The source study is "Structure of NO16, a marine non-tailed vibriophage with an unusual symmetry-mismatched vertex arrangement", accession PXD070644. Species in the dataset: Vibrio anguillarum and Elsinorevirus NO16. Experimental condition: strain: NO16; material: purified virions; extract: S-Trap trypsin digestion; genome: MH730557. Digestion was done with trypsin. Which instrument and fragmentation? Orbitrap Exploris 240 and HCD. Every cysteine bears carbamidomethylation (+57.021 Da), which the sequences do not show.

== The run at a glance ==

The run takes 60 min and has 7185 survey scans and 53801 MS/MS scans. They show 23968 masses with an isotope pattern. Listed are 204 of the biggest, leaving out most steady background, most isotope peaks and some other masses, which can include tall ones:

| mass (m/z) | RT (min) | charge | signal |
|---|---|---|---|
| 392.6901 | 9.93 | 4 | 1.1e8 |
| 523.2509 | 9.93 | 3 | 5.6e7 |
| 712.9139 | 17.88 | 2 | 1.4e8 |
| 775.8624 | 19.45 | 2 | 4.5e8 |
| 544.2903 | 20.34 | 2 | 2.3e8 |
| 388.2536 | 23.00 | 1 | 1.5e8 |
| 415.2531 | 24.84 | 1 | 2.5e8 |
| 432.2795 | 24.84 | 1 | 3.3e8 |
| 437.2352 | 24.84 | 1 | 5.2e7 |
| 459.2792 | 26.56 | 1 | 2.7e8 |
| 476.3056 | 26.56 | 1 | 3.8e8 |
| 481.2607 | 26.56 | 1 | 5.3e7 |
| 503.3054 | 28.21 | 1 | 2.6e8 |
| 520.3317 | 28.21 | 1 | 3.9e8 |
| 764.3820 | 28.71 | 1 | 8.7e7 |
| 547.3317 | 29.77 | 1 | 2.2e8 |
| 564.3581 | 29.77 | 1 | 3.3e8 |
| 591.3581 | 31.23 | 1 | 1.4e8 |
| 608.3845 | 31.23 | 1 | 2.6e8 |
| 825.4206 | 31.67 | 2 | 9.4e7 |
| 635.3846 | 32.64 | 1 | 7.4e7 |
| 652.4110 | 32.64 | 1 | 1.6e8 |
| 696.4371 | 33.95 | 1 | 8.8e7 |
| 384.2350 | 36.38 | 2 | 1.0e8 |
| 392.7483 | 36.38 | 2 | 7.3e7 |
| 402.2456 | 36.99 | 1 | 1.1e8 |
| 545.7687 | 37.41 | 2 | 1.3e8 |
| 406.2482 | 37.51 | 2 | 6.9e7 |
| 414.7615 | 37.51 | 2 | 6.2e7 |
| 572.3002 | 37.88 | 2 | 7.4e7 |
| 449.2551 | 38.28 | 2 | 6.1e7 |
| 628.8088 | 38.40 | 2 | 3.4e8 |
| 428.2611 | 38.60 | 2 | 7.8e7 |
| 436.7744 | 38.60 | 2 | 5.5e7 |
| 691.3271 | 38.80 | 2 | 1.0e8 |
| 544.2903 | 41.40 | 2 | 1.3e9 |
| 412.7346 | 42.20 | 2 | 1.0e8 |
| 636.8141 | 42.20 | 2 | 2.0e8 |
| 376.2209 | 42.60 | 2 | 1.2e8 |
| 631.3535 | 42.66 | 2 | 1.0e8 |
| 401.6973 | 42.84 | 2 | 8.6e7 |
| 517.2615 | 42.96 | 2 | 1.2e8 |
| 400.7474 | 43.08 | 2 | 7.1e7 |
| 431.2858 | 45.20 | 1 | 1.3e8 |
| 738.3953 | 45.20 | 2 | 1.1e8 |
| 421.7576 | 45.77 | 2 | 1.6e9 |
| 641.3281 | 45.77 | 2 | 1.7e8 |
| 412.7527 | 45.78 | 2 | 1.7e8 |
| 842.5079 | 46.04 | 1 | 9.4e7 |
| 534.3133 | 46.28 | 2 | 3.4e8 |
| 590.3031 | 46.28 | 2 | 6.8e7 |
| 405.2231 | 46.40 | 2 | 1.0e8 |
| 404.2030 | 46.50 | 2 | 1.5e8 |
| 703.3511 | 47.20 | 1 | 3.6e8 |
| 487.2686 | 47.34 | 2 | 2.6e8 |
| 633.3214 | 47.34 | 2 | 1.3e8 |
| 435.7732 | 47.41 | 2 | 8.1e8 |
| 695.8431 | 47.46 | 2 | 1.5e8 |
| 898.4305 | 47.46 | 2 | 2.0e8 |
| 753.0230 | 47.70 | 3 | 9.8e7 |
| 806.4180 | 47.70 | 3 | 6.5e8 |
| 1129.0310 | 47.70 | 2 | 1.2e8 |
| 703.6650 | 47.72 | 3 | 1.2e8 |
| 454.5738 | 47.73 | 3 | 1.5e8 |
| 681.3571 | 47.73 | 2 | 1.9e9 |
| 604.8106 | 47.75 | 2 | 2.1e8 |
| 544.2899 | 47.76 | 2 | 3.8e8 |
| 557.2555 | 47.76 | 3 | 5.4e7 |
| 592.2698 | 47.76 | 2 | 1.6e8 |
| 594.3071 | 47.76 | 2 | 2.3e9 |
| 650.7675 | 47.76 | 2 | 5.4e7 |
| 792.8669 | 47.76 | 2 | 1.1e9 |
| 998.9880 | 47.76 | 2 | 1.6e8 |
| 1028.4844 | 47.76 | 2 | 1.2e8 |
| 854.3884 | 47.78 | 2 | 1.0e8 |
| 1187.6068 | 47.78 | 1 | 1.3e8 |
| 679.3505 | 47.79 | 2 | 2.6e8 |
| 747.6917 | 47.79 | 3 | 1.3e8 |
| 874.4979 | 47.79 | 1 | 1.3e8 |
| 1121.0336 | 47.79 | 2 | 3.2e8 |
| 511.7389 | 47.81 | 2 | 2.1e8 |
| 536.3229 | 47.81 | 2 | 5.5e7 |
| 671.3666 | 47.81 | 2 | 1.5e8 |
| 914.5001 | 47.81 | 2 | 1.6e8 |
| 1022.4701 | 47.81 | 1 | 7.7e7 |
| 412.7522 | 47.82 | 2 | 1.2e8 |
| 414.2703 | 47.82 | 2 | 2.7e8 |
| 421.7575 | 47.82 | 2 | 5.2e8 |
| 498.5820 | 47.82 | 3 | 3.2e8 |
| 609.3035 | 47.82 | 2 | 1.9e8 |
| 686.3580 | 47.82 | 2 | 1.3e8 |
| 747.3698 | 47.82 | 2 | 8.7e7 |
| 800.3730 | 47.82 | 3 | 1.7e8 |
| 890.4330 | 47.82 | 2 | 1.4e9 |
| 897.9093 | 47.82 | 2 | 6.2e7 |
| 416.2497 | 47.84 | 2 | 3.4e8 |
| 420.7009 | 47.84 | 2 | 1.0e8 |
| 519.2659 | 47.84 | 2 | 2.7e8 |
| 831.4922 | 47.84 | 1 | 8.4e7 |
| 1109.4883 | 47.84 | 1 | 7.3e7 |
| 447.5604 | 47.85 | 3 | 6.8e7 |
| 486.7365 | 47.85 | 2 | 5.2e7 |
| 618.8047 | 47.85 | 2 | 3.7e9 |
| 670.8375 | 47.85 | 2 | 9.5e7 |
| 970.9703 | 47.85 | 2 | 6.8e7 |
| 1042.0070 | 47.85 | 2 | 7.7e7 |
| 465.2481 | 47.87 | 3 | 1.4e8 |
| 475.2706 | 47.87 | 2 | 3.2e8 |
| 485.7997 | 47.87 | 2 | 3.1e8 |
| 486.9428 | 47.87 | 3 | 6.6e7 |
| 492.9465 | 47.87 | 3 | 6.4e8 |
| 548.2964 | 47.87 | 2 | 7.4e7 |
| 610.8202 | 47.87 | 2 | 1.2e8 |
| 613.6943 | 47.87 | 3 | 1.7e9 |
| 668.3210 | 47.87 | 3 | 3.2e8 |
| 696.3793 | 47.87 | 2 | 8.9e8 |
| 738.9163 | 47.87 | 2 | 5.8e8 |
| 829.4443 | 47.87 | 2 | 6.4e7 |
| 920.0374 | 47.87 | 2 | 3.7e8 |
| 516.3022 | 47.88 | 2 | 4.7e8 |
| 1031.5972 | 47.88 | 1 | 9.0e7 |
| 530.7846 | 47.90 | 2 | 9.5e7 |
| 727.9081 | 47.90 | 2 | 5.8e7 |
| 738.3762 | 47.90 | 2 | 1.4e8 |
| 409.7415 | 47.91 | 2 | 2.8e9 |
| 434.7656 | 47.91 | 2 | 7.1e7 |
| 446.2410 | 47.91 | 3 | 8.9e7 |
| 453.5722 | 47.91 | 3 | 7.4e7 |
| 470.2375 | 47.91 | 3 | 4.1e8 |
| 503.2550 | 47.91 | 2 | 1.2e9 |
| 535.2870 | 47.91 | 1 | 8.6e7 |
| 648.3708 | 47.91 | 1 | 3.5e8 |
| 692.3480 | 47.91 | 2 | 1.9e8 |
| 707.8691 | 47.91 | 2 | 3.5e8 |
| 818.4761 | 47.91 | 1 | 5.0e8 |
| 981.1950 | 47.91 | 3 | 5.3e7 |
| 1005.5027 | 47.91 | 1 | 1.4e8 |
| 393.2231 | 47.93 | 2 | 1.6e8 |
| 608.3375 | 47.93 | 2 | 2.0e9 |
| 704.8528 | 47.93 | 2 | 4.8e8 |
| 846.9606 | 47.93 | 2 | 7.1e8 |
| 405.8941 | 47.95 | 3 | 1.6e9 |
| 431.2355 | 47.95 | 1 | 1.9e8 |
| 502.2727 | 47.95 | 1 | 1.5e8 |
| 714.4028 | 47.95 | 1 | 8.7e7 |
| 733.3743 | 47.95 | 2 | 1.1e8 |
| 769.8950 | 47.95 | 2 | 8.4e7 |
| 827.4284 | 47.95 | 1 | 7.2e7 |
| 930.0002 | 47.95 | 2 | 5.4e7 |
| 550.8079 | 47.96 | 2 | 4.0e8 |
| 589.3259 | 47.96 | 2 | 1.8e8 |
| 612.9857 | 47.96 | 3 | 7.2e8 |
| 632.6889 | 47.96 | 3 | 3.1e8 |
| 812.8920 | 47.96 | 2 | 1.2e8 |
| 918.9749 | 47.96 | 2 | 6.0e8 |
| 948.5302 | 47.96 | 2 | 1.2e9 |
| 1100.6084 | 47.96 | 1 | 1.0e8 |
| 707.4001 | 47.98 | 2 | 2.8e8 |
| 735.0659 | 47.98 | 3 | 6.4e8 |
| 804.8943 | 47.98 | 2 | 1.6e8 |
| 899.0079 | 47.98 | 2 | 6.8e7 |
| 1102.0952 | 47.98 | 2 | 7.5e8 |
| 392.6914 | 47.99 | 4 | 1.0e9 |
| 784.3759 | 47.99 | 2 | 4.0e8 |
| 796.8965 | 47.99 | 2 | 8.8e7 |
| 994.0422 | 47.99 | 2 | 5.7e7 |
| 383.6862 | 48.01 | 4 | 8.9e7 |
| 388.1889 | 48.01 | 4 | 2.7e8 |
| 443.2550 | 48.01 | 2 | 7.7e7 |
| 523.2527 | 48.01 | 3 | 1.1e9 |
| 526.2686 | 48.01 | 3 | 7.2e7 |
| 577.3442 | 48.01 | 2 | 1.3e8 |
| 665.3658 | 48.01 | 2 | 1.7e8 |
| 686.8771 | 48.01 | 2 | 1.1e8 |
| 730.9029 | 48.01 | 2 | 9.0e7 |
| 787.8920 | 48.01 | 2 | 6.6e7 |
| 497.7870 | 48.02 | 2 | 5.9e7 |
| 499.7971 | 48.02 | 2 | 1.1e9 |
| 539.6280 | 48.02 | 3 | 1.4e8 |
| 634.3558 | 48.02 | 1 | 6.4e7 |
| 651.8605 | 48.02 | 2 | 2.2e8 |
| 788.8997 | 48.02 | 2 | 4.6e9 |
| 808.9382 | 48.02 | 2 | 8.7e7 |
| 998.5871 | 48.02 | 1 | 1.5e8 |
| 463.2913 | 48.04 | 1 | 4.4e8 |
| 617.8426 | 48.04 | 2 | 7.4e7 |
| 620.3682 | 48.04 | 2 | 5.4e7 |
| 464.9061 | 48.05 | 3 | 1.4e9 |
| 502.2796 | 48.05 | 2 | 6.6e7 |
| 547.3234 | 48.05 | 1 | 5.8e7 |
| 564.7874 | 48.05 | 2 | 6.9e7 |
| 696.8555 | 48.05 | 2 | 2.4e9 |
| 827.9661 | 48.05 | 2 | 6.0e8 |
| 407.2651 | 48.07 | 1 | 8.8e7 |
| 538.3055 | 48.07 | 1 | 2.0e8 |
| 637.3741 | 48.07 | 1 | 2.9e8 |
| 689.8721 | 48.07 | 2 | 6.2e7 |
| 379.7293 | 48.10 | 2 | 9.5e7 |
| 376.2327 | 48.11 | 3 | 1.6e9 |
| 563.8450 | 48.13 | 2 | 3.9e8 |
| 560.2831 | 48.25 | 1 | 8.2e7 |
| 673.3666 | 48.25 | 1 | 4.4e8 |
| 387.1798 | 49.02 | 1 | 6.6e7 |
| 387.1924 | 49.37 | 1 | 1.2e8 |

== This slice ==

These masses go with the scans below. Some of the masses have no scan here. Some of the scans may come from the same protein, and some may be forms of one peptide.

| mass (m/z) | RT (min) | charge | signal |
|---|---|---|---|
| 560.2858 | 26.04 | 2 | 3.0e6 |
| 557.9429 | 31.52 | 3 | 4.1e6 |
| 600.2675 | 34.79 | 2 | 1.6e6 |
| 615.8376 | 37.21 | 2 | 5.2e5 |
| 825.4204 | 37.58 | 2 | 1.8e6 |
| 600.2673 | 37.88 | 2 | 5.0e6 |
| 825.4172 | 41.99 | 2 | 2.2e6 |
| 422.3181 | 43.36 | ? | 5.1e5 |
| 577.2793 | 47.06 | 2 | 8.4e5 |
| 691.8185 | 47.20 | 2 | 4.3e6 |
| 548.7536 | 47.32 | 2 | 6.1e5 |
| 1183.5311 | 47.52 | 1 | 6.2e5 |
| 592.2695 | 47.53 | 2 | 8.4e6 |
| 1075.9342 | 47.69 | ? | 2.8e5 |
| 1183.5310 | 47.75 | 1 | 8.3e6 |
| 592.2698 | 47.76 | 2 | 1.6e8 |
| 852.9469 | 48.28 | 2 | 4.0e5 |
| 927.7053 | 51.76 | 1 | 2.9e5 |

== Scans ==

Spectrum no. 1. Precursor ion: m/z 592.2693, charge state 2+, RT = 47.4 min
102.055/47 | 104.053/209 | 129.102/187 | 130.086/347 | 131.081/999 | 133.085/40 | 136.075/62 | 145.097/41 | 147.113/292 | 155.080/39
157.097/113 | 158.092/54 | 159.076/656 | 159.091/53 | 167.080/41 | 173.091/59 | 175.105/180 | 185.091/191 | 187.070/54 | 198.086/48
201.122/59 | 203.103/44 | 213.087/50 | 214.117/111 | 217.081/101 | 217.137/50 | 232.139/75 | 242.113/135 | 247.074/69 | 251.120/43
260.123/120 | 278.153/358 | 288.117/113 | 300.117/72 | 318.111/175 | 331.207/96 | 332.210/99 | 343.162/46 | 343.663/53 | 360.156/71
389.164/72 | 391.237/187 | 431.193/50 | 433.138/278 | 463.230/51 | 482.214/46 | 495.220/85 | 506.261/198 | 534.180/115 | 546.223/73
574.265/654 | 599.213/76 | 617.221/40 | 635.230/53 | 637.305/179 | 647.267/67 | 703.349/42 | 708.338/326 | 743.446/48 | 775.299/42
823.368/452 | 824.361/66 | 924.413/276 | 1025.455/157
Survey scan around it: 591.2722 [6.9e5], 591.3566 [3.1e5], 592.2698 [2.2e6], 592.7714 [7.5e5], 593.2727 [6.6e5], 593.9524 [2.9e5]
Possible sequences:
#1 SATTDAMDIMK	99%
Protein: Chemotaxis protein (EAY07_15835, A0ABD4KSX3)
Identified fragments:
y1: 147.113
y2: 278.153
y3: 391.237
y4: 506.261
y5: 637.305
y6: 708.338
y7: 823.368
y8: 924.413
y9: 1025.455
b2: 159.076
b3: 260.123
y1-H2O: 129.102
y1-NH3: 130.086
b3-H2O: 242.113
b4-H2O: 343.162
a2: 131.081
int(AT-CO): 145.097
int(AT-H2O): 155.080
int(AT): 173.091
int(TT-H2O): 185.091
int(DA): 187.070
int(TT): 203.103
int(TD): 217.081
int(MD): 247.074
int(TDA): 288.117
int(DAM): 318.111
int(MDI): 360.156
int(ATTD): 389.164
int(AMDI): 431.193
int(DAMD): 433.138
imm(M): 104.053

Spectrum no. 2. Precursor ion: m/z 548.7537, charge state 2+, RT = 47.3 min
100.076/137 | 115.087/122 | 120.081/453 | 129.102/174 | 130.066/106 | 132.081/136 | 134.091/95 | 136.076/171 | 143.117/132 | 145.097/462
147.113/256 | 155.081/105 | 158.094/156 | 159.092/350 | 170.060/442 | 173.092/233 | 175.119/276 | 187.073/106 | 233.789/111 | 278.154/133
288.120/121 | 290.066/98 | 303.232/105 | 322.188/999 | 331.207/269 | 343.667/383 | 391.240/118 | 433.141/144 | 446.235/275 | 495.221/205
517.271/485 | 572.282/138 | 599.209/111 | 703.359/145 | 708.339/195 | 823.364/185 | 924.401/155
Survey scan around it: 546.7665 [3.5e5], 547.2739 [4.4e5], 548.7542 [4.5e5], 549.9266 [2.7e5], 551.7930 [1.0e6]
Against scan 1, this peptide measures about 87.03 Da lighter. The peaks in common include scan 1's y1, y2, y3, y6, y7 and y8. Moved by the same mass: scan 1's b3 to 173.092 (b2 here).
Possible sequences:
#1 ATTDAMDIMK	99%
Protein: Chemotaxis protein (EAY07_15835, A0ABD4KSX3)
Identified fragments:
y1: 147.113
y2: 278.154
y3: 391.240
y6: 708.339
y7: 823.364
y8: 924.401
b2: 173.092
y1-H2O: 129.102
b2-H2O: 155.081
a2: 145.097
int(TDA): 288.120
int(DAMD): 433.141

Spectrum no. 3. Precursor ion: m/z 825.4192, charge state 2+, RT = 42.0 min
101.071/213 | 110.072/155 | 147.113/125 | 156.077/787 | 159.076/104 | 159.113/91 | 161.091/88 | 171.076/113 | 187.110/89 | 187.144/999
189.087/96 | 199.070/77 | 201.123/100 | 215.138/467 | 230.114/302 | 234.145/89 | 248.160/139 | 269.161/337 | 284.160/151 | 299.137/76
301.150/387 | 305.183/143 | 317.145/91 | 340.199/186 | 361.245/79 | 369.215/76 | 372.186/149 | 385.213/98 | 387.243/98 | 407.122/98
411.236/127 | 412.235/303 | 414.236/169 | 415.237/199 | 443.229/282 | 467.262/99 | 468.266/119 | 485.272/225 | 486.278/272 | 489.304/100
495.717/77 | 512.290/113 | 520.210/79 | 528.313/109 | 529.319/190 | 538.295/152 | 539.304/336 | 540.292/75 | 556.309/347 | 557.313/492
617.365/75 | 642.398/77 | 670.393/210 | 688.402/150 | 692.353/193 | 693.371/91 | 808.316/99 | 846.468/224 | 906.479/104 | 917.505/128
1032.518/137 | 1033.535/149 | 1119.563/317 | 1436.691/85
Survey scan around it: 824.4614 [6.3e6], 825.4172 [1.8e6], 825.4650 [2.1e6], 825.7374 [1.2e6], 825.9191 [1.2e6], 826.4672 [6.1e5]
Possible sequences:
#1 TLSTQSDAGTAQQLTK	99%
Protein: Chemotaxis protein (EAY07_15835, A0ABD4KSX3)
Identified fragments:
y1: 147.113
y2: 248.160
y3: 361.245
y4: 489.304
y5: 617.365
y6: 688.402
y8: 846.468
y9: 917.505
y11: 1119.563
b2: 215.138
y6-H2O: 670.393
b3-H2O: 284.160
b4-H2O: 385.213
a2: 187.144
int(AGT): 230.114
int(STQ-H2O): 299.137
int(TAQ): 301.150
int(STQ): 317.145
imm(Q): 101.071
Probable co-eluting peptide: M(+15.99)SGDLSSNVTVSVTSSTISSNVASK (3+, m/z 825.40): y2 234.145, y3 305.183, b4 407.122, b5 520.210, y7 692.353, b8 808.316

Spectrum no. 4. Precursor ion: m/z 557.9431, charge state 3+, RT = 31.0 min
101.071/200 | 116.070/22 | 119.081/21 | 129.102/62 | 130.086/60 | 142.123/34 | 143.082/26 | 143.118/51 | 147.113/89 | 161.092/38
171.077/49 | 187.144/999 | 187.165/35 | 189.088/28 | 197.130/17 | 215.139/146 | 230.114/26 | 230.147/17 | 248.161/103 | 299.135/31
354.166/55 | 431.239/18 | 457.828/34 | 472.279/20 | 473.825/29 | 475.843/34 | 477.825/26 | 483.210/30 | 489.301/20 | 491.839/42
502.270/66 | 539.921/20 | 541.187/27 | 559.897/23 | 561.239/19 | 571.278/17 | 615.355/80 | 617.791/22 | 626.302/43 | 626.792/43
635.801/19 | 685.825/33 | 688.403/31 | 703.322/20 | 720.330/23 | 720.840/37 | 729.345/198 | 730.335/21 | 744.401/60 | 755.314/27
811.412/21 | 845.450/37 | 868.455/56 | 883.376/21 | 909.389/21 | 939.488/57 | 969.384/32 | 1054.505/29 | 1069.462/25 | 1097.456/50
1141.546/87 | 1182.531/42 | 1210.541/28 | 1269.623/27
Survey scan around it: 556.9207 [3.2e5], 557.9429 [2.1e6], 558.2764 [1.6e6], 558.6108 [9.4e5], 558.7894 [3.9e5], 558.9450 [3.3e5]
Against scan 3, the neutral mass is about 21.98 Da heavier. The peaks in common include that scan's b2, y1, y2, y4 and y6. Shifted by that mass: that scan's y11 to 1141.546.
Possible sequences:
#1 TLSTQSDAGTAQQLTK plus a sodium ion in place of a proton (+21.982 Da), site not determined	90%
Protein: Chemotaxis protein (EAY07_15835, A0ABD4KSX3)
Identified fragments:
y1: 147.113
y2: 248.161
y4: 489.301
y6: 688.403
y10: 1054.505
y11: 1141.546
y11++: 571.278
y12: 1269.623
y13++: 685.825
y14++: 729.345
b2: 215.139
b7: 755.314
b9: 883.376
y1-H2O: 129.102
y1-NH3: 130.086
y2-H2O: 230.147
y2-NH3++: 116.070
y4-NH3: 472.279
y12-H2O++: 626.302
y12-NH3++: 626.792
y14-H2O++: 720.330
y14-NH3++: 720.840
b2-H2O: 197.130
a2: 187.144
int(ST-CO): 161.092
int(ST-H2O): 171.077
int(ST): 189.088
int(TQ): 230.114
imm(Q): 101.071

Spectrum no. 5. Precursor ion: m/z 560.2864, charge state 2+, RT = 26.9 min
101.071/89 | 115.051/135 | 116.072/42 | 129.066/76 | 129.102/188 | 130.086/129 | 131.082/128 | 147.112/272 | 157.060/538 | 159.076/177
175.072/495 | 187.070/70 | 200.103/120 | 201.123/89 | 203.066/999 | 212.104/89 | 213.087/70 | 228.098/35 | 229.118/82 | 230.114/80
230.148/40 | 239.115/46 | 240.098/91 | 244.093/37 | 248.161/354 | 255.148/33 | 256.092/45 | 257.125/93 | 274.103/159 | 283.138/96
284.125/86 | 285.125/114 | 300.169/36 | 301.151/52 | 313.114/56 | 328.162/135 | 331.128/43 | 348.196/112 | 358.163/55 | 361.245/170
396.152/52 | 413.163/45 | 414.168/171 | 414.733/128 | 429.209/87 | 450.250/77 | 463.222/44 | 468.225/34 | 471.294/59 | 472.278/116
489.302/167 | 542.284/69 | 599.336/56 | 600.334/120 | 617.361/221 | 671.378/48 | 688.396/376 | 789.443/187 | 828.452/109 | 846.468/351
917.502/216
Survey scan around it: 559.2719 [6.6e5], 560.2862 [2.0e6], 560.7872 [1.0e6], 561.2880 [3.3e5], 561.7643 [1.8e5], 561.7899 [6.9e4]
Compared with scan 3, this peptide measures about 530.27 Da lighter. Shared peaks include scan 3's y1, y2, y3, y4, y5, y6, y8 and y9.
Possible sequences:
#1 SDAGTAQQLTK	99%
Protein: Chemotaxis protein (EAY07_15835, A0ABD4KSX3)
Identified fragments:
y1: 147.112
y2: 248.161
y3: 361.245
y4: 489.302
y5: 617.361
y6: 688.396
y7: 789.443
y8: 846.468
y9: 917.502
b2: 203.066
b3: 274.103
b4: 331.128
y1-H2O: 129.102
y1-NH3: 130.086
y2-H2O: 230.148
y4-H2O: 471.294
y4-NH3: 472.278
y5-NH3: 600.334
y6-NH3: 671.378
y8-H2O: 828.452
y8-H2O++: 414.733
y9-H2O++: 450.250
b3-H2O: 256.092
b4-H2O: 313.114
a2: 175.072
int(AG): 129.066
int(GT-CO): 131.082
int(GT): 159.076
int(DA): 187.070
int(AQ): 200.103
int(AGT-H2O): 212.104
int(AGT): 230.114
int(DAG): 244.093
int(QQ): 257.125
int(TAQ-H2O): 283.138
int(TAQ): 301.151
int(AQQ): 328.162
int(TAQQ): 429.209
imm(Q): 101.071

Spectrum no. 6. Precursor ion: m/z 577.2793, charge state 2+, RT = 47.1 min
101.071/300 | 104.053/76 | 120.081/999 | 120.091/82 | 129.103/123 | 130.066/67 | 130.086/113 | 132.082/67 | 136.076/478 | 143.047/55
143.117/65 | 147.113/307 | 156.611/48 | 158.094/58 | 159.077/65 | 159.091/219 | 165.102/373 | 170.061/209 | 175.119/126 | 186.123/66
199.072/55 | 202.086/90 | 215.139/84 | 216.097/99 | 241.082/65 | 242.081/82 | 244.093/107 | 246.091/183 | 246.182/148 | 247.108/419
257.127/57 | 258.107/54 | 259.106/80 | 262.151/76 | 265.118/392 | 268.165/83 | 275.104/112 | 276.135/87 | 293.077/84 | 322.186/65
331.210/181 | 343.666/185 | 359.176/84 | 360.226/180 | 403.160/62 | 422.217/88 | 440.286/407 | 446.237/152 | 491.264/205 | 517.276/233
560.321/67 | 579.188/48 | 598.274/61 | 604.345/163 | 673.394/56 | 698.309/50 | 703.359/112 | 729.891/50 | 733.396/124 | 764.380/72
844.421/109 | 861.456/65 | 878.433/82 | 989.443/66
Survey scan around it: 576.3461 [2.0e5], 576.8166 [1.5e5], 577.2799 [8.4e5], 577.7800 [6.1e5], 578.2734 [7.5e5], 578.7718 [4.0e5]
Possible sequences:
#1 EYQELMNVK	99%
Identified fragments:
y1: 147.113
y2: 246.182
y3: 360.226
y4: 491.264
y5: 604.345
y6: 733.396
y7: 861.456
y1-H2O: 129.103
y1-NH3: 130.086
y7-NH3: 844.421
y7-H2O++: 422.217
b2-H2O: 275.104
b3-H2O: 403.160
b8-H2O: 989.443
a2: 265.118
int(LMN): 359.176
imm(Q): 101.071
imm(M): 104.053
imm(Y): 136.076

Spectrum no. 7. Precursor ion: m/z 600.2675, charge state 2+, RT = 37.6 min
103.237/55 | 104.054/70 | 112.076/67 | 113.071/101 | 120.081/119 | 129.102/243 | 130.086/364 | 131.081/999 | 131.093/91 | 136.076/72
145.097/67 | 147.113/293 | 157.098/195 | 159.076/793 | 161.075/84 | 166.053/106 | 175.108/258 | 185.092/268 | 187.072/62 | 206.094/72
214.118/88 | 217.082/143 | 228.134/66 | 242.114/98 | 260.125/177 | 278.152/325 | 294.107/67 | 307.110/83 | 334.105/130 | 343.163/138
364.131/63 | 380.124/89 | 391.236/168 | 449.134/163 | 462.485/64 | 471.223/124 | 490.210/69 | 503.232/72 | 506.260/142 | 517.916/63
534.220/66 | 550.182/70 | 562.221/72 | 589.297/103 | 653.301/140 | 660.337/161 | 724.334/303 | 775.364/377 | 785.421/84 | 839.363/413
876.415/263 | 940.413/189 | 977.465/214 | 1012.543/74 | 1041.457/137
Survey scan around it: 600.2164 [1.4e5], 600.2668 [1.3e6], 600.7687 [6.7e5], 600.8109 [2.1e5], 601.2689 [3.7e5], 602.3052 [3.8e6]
Against scan 1, this peptide measures about 16.00 Da heavier. Shared peaks include that scan's b2, b3, y1, y2, y3 and y4. Moved by the same mass: scan 1's y5 to 653.301, y6 to 724.334, y7 to 839.363, y8 to 940.413, y9 to 1041.457.
Possible sequences:
#1 SATTDAM(+15.99)DIMK	99%
Protein: Chemotaxis protein (EAY07_15835, A0ABD4KSX3)
Identified fragments:
y1: 147.113
y2: 278.152
y3: 391.236
y4: 506.260
y5: 653.301
y6: 724.334
y7: 839.363
y8: 940.413
y9: 1041.457
b2: 159.076
b3: 260.125
y1-H2O: 129.102
y1-NH3: 130.086
y5-CH4SO: 589.297
y6-CH4SO: 660.337
y7-CH4SO: 775.364
y8-CH4SO: 876.415
y9-CH4SO: 977.465
b3-H2O: 242.114
b4-H2O: 343.163
a2: 131.081
int(DA): 187.072
int(TD): 217.082
int(DAM(+15.99)): 334.105
int(DAM(+15.99)D): 449.134
imm(M): 104.054

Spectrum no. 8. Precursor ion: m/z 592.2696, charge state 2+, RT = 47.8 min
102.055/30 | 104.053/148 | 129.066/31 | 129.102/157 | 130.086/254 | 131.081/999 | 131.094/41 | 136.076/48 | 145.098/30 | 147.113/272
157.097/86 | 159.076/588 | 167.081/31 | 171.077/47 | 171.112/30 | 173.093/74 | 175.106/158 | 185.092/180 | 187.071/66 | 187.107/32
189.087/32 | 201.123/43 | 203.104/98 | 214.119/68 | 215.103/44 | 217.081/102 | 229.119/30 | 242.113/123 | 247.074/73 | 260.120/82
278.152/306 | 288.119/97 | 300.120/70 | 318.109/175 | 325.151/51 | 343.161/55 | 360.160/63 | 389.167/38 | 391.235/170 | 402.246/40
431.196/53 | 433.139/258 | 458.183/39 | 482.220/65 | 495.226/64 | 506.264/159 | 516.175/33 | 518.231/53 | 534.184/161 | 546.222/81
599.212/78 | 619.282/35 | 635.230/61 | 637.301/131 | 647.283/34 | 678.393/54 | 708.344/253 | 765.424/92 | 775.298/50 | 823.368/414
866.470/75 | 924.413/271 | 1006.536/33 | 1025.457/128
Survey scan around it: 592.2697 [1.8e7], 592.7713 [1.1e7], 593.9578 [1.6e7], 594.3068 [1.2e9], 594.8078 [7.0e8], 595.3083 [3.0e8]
Same precursor as scan 1 and at about the same time. The peaks in common include scan 1's y2, y3, y4, y5, y6, y7, y8 and y9.
Possible sequences:
#1 SATTDAMDIMK	99%
Protein: Chemotaxis protein (EAY07_15835, A0ABD4KSX3)
Identified fragments:
y1: 147.113
y2: 278.152
y3: 391.235
y4: 506.264
y5: 637.301
y6: 708.344
y7: 823.368
y8: 924.413
y9: 1025.457
b2: 159.076
b3: 260.120
y1-H2O: 129.102
y1-NH3: 130.086
b3-H2O: 242.113
b4-H2O: 343.161
b5-H2O: 458.183
b8-H2O: 775.298
a2: 131.081
int(AT-CO): 145.098
int(AT): 173.093
int(TT-CO): 175.106
int(TT-H2O): 185.092
int(DA): 187.071
int(TD-CO): 189.087
int(DI-CO): 201.123
int(TT): 203.104
int(TD): 217.081
int(DI): 229.119
int(MD): 247.074
int(TDA): 288.119
int(DAM): 318.109
int(MDI): 360.160
int(ATTD): 389.167
int(AMDI): 431.196
int(DAMD): 433.139
imm(M): 104.053

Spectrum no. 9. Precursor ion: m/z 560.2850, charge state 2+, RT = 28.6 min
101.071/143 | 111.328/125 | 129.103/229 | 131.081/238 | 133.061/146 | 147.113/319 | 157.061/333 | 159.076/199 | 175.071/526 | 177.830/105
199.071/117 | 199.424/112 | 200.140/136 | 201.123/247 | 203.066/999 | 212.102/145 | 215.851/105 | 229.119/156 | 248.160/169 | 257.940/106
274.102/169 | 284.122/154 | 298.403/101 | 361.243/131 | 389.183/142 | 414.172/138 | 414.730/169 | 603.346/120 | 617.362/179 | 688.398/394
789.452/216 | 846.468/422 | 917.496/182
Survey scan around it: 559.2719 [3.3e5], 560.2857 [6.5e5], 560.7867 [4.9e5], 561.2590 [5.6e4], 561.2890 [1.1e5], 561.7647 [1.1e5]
Same precursor as scan 5, but 2 min later. Recurring here: scan 5's y1, y2, y3, y5, y6, y7, y8 and y9.
Possible sequences:
#1 SDAGTAQQLTK	99%
Protein: Chemotaxis protein (EAY07_15835, A0ABD4KSX3)
Identified fragments:
y1: 147.113
y2: 248.160
y3: 361.243
y5: 617.362
y6: 688.398
y7: 789.452
y8: 846.468
y9: 917.496
b2: 203.066
b3: 274.102
y1-H2O: 129.103
y8-H2O++: 414.730
a2: 175.071
int(GT-CO): 131.081
int(GT): 159.076
imm(Q): 101.071

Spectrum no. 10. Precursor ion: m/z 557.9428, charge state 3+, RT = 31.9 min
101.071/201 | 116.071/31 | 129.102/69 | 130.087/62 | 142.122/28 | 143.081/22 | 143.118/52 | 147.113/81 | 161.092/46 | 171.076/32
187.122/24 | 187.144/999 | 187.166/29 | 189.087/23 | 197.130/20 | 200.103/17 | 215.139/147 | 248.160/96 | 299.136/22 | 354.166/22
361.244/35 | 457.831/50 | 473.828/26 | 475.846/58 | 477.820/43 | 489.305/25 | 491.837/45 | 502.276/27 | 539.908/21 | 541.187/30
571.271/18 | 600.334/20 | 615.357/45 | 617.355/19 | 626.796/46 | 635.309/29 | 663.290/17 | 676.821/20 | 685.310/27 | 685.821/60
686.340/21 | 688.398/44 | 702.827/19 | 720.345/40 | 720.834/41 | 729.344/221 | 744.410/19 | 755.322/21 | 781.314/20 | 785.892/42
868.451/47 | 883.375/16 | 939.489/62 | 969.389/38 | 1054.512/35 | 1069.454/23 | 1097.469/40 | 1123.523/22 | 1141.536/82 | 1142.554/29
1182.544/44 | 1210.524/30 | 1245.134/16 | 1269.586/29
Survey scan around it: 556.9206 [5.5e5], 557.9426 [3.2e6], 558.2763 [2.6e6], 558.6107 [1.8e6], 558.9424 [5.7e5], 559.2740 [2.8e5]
Same precursor as scan 4. Recurring here: scan 4's y2, y4, y6, y10, y11, y11++, y13++ and y14++.
Possible sequences:
#1 TLSTQSDAGTAQQLTK with a sodium ion in place of a proton (+21.982 Da); the site is not settled	90%
Protein: Chemotaxis protein (EAY07_15835, A0ABD4KSX3)
Identified fragments:
y1: 147.113
y2: 248.160
y3: 361.244
y4: 489.305
y5: 617.355
y6: 688.398
y10: 1054.512
y11: 1141.536
y11++: 571.271
y12: 1269.586
y12++: 635.309
y13++: 685.821
y14++: 729.344
y15++: 785.892
b2: 215.139
b7: 755.322
b9: 883.375
y1-H2O: 129.102
y1-NH3: 130.087
y2-NH3++: 116.071
y5-NH3: 600.334
y11-H2O: 1123.523
y12-NH3++: 626.796
y13-H2O++: 676.821
y14-H2O++: 720.345
y14-NH3++: 720.834
b2-H2O: 197.130
a2: 187.144
int(ST-CO): 161.092
int(ST-H2O): 171.076
int(ST): 189.087
int(AQ): 200.103
imm(Q): 101.071

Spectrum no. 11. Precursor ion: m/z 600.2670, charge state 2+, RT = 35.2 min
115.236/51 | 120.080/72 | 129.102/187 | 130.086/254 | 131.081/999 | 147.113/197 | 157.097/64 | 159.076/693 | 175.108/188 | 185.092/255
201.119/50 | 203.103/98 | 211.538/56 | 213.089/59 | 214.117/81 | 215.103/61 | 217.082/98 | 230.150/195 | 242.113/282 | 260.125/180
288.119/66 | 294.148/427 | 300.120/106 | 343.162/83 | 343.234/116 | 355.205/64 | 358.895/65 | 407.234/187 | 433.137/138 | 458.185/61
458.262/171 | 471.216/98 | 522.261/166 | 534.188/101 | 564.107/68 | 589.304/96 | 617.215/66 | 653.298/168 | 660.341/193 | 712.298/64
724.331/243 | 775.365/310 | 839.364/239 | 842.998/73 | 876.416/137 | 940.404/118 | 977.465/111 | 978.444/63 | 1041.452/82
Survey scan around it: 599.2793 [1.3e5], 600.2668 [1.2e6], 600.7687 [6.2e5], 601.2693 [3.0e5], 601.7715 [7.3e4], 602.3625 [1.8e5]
The same precursor as scan 7, but 2 min earlier. A modification may sit on another residue here, which would move the fragments between the two sites. The peaks in common include that scan's b2, b3, y1, y5, y6, y7, y8 and y9.
Possible sequences:
#1 SATTDAMDIM(+15.99)K	99%
Protein: Chemotaxis protein (EAY07_15835, A0ABD4KSX3)
Identified fragments:
y1: 147.113
y2: 294.148
y3: 407.234
y4: 522.261
y5: 653.298
y6: 724.331
y7: 839.364
y8: 940.404
y9: 1041.452
b2: 159.076
b3: 260.125
y1-H2O: 129.102
y1-NH3: 130.086
y2-CH4SO: 230.150
y3-CH4SO: 343.234
y4-CH4SO: 458.262
y5-CH4SO: 589.304
y6-CH4SO: 660.341
y7-CH4SO: 775.365
y8-CH4SO: 876.416
y9-CH4SO: 977.465
b3-H2O: 242.113
b4-H2O: 343.162
b5-H2O: 458.185
a2: 131.081
int(TT-CO): 175.108
int(TT-H2O): 185.092
int(TT): 203.103
int(TD): 217.082
int(TDA): 288.119
int(DAMD): 433.137

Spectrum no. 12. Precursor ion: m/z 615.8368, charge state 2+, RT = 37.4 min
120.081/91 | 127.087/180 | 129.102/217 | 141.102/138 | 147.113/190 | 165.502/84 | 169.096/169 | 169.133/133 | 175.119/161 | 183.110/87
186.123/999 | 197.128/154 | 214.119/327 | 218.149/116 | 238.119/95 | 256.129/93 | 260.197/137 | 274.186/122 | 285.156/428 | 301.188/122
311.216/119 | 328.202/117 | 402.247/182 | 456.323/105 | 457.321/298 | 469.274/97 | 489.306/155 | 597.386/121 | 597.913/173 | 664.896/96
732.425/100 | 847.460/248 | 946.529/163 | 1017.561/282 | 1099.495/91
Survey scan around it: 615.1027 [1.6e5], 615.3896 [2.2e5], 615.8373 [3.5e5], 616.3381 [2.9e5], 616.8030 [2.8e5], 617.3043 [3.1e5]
Possible sequences:
#1 NVAVDSGVTAVAK	99%
Protein: DNA-directed RNA polymerase subunit beta (rpoB, A0A1Q1L9C9)
Identified fragments:
y1: 147.113
y2: 218.149
y5: 489.306
y8: 732.425
y9: 847.460
y10: 946.529
y11: 1017.561
b2: 214.119
b3: 285.156
y1-H2O: 129.102
a2: 186.123

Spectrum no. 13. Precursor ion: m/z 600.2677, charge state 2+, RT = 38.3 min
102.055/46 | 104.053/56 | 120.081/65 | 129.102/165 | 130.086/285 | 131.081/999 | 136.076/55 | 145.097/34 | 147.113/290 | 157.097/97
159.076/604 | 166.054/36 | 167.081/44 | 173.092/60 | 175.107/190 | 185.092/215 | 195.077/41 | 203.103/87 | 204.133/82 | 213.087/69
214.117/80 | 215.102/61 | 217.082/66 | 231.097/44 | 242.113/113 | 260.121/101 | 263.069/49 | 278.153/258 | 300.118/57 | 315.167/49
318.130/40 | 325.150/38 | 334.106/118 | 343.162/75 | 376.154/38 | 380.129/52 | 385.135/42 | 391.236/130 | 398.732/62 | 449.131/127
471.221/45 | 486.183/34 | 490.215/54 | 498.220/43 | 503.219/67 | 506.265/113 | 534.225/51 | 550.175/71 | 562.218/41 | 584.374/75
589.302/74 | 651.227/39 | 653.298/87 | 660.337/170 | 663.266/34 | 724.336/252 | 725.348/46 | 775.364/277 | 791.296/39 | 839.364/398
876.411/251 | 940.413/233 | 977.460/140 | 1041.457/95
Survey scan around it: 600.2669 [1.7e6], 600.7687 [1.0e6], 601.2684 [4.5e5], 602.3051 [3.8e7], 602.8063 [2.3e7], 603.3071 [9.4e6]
The same precursor as scan 7. Recurring here: scan 7's y2, y3, y4, y5, y6, y7, y8 and y9.
Possible sequences:
#1 SATTDAM(+15.99)DIMK	99%
Protein: Chemotaxis protein (EAY07_15835, A0ABD4KSX3)
Identified fragments:
y1: 147.113
y2: 278.153
y3: 391.236
y4: 506.265
y5: 653.298
y6: 724.336
y7: 839.364
y8: 940.413
y9: 1041.457
b2: 159.076
b3: 260.121
y1-H2O: 129.102
y1-NH3: 130.086
y5-CH4SO: 589.302
y6-CH4SO: 660.337
y7-CH4SO: 775.364
y8-CH4SO: 876.411
y9-CH4SO: 977.460
b3-H2O: 242.113
b4-H2O: 343.162
a2: 131.081
int(AT-CO): 145.097
int(AT): 173.092
int(TT-CO): 175.107
int(TT-H2O): 185.092
int(TT): 203.103
int(TD): 217.082
int(M(+15.99)D): 263.069
int(TTD-H2O): 300.118
int(TTD): 318.130
int(DAM(+15.99)): 334.106
int(M(+15.99)DI): 376.154
int(DAM(+15.99)D): 449.131
imm(M): 104.053

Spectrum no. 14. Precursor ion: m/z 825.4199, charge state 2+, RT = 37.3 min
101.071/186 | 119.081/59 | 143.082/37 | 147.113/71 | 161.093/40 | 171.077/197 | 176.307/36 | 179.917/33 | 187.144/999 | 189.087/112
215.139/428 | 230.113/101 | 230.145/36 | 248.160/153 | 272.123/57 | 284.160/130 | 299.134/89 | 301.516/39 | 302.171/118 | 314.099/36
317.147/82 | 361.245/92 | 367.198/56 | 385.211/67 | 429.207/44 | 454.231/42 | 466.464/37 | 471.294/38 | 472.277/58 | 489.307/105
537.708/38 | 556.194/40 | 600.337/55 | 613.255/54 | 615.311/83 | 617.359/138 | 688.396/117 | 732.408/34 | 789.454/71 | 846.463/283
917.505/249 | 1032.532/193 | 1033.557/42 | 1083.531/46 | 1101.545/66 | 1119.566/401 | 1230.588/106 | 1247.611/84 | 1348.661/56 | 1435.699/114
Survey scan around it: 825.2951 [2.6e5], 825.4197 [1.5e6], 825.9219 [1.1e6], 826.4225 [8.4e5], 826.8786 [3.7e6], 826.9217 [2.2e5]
The same precursor as scan 3, but 5 min earlier. Shared peaks include that scan's y2, y3, y4, y5, y6, y8, y9 and y11.
Possible sequences:
#1 TLSTQSDAGTAQQLTK	99%
Protein: Chemotaxis protein (EAY07_15835, A0ABD4KSX3)
Identified fragments:
y1: 147.113
y2: 248.160
y3: 361.245
y4: 489.307
y5: 617.359
y6: 688.396
y7: 789.454
y8: 846.463
y9: 917.505
y10: 1032.532
y11: 1119.566
y12: 1247.611
y13: 1348.661
y14: 1435.699
b2: 215.139
b3: 302.171
y4-H2O: 471.294
y4-NH3: 472.277
y5-NH3: 600.337
y11-H2O: 1101.545
y12-NH3: 1230.588
y12-H2O++: 615.311
b3-H2O: 284.160
b4-H2O: 385.211
a2: 187.144
int(ST-CO): 161.093
int(ST-H2O): 171.077
int(ST): 189.087
int(TQ): 230.113
int(STQ-H2O): 299.134
int(STQ): 317.147
int(TAQQ): 429.207
imm(Q): 101.071

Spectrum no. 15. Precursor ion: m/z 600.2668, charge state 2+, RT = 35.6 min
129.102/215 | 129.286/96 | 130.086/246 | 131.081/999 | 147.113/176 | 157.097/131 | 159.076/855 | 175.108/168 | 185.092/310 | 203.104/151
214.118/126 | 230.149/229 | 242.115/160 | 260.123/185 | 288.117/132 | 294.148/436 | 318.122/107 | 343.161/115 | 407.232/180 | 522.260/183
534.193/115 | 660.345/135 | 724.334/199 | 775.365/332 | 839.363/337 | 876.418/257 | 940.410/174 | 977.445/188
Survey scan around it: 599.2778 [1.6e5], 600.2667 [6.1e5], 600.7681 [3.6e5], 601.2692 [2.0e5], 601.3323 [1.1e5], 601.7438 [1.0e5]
The same precursor as scan 11 and at about the same time. The peaks in common include that scan's b3, y1, y2, y3, y4, y6, y7 and y8.
Possible sequences:
#1 SATTDAMDIM(+15.99)K	98%
Protein: Chemotaxis protein (EAY07_15835, A0ABD4KSX3)
Identified fragments:
y1: 147.113
y2: 294.148
y3: 407.232
y4: 522.260
y6: 724.334
y7: 839.363
y8: 940.410
b2: 159.076
b3: 260.123
y1-H2O: 129.102
y1-NH3: 130.086
y2-CH4SO: 230.149
y7-CH4SO: 775.365
b3-H2O: 242.115
b4-H2O: 343.161
a2: 131.081
int(TT-CO): 175.108
int(TT-H2O): 185.092
int(TT): 203.104
int(TDA): 288.117

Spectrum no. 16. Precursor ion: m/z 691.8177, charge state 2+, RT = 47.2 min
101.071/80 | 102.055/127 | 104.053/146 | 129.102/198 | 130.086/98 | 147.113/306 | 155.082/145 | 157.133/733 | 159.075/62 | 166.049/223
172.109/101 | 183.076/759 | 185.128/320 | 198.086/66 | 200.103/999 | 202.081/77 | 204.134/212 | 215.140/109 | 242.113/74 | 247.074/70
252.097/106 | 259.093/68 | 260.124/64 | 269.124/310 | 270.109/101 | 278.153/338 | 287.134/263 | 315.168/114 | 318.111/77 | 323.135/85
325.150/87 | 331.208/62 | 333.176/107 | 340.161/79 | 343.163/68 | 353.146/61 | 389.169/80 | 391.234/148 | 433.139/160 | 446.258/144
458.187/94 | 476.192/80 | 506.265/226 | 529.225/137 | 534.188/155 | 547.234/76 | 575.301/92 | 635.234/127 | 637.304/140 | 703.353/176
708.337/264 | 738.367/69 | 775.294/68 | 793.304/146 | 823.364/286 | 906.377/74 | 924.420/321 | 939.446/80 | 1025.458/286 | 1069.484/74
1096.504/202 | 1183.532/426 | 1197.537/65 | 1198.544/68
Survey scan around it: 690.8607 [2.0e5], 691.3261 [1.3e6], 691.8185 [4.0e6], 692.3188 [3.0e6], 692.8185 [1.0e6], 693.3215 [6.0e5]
Relative to scan 8, this peptide measures about 199.10 Da heavier. The peaks in common include scan 8's y2, y3, y4, y5, y6, y7, y8 and y9.
Possible sequences:
#1 AQSATTDAMDIMK	99%
Protein: Chemotaxis protein (EAY07_15835, A0ABD4KSX3)
Identified fragments:
y1: 147.113
y2: 278.153
y3: 391.234
y4: 506.265
y5: 637.304
y6: 708.337
y7: 823.364
y8: 924.420
y9: 1025.458
y10: 1096.504
y11: 1183.532
b2: 200.103
b3: 287.134
y1-H2O: 129.102
y1-NH3: 130.086
b2-NH3: 183.076
b3-H2O: 269.124
b3-NH3: 270.109
b4-H2O: 340.161
a2: 172.109
int(SA): 159.075
int(SAT-H2O): 242.113
int(MD): 247.074
int(SAT): 260.124
int(DAM): 318.111
int(ATTD): 389.169
int(DAMD): 433.139
imm(Q): 101.071
imm(M): 104.053

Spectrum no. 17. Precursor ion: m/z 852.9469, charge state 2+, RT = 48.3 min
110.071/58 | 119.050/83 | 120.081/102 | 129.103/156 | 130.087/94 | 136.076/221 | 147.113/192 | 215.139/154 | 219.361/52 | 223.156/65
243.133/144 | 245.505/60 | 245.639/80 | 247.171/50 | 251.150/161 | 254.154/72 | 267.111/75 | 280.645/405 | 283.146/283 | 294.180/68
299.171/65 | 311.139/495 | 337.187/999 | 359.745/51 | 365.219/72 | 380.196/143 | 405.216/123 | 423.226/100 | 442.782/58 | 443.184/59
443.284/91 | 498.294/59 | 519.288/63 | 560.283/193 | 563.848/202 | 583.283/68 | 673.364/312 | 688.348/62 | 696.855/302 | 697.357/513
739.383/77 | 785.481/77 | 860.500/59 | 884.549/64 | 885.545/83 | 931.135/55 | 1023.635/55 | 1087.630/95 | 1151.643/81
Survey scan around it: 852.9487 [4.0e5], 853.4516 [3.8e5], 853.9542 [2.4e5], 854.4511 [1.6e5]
Possible sequences:
#1 YFMIGAVALGVAM(+15.99)AFK	85%
Protein: Chemotaxis protein (EAY07_15835, A0ABD4KSX3)
Identified fragments:
y1: 147.113
y2: 294.180
y3: 365.219
y7: 739.383
b2: 311.139
y1-H2O: 129.103
y1-NH3: 130.087
a2: 283.146
int(GAVA): 299.171
imm(F): 120.081
imm(Y): 136.076

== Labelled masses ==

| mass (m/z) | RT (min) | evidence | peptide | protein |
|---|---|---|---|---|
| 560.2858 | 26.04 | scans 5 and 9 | SDAGTAQQLTK | Chemotaxis protein (A0ABD4KSX3) |
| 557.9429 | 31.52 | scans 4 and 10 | TLSTQSDAGTAQQLTK, carrying a sodium ion in place of a proton (+21.982 Da) at an undetermined site | Chemotaxis protein (A0ABD4KSX3) |
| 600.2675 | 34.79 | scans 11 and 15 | SATTDAMDIM(+15.99)K | Chemotaxis protein (A0ABD4KSX3) |
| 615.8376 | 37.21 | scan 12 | NVAVDSGVTAVAK | rpoB |
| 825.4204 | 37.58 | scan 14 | TLSTQSDAGTAQQLTK | Chemotaxis protein (A0ABD4KSX3) |
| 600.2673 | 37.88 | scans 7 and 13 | SATTDAM(+15.99)DIMK | Chemotaxis protein (A0ABD4KSX3) |
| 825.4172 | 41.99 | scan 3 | TLSTQSDAGTAQQLTK | Chemotaxis protein (A0ABD4KSX3) |
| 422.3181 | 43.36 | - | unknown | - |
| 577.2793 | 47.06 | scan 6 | EYQELMNVK | - |
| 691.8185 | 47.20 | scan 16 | AQSATTDAMDIMK | Chemotaxis protein (A0ABD4KSX3) |
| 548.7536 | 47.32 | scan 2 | ATTDAMDIMK | Chemotaxis protein (A0ABD4KSX3) |
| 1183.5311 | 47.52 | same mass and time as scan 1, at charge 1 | SATTDAMDIMK | Chemotaxis protein (A0ABD4KSX3) |
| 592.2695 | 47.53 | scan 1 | SATTDAMDIMK | Chemotaxis protein (A0ABD4KSX3) |
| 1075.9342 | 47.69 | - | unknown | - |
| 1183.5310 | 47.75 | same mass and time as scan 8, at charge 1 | SATTDAMDIMK | Chemotaxis protein (A0ABD4KSX3) |
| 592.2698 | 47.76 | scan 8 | SATTDAMDIMK | Chemotaxis protein (A0ABD4KSX3) |
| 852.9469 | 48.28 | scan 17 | YFMIGAVALGVAM(+15.99)AFK | Chemotaxis protein (A0ABD4KSX3) |
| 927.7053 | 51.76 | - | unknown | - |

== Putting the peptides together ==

- Scans 1, 2, 3, 4, 5, 7, 8, 9, 10, 11, 13, 14, 15, 16 and 17: 6 peptides of Chemotaxis protein (EAY07_15835, A0ABD4KSX3). These scans cover residues 102-146 of its 149 residues.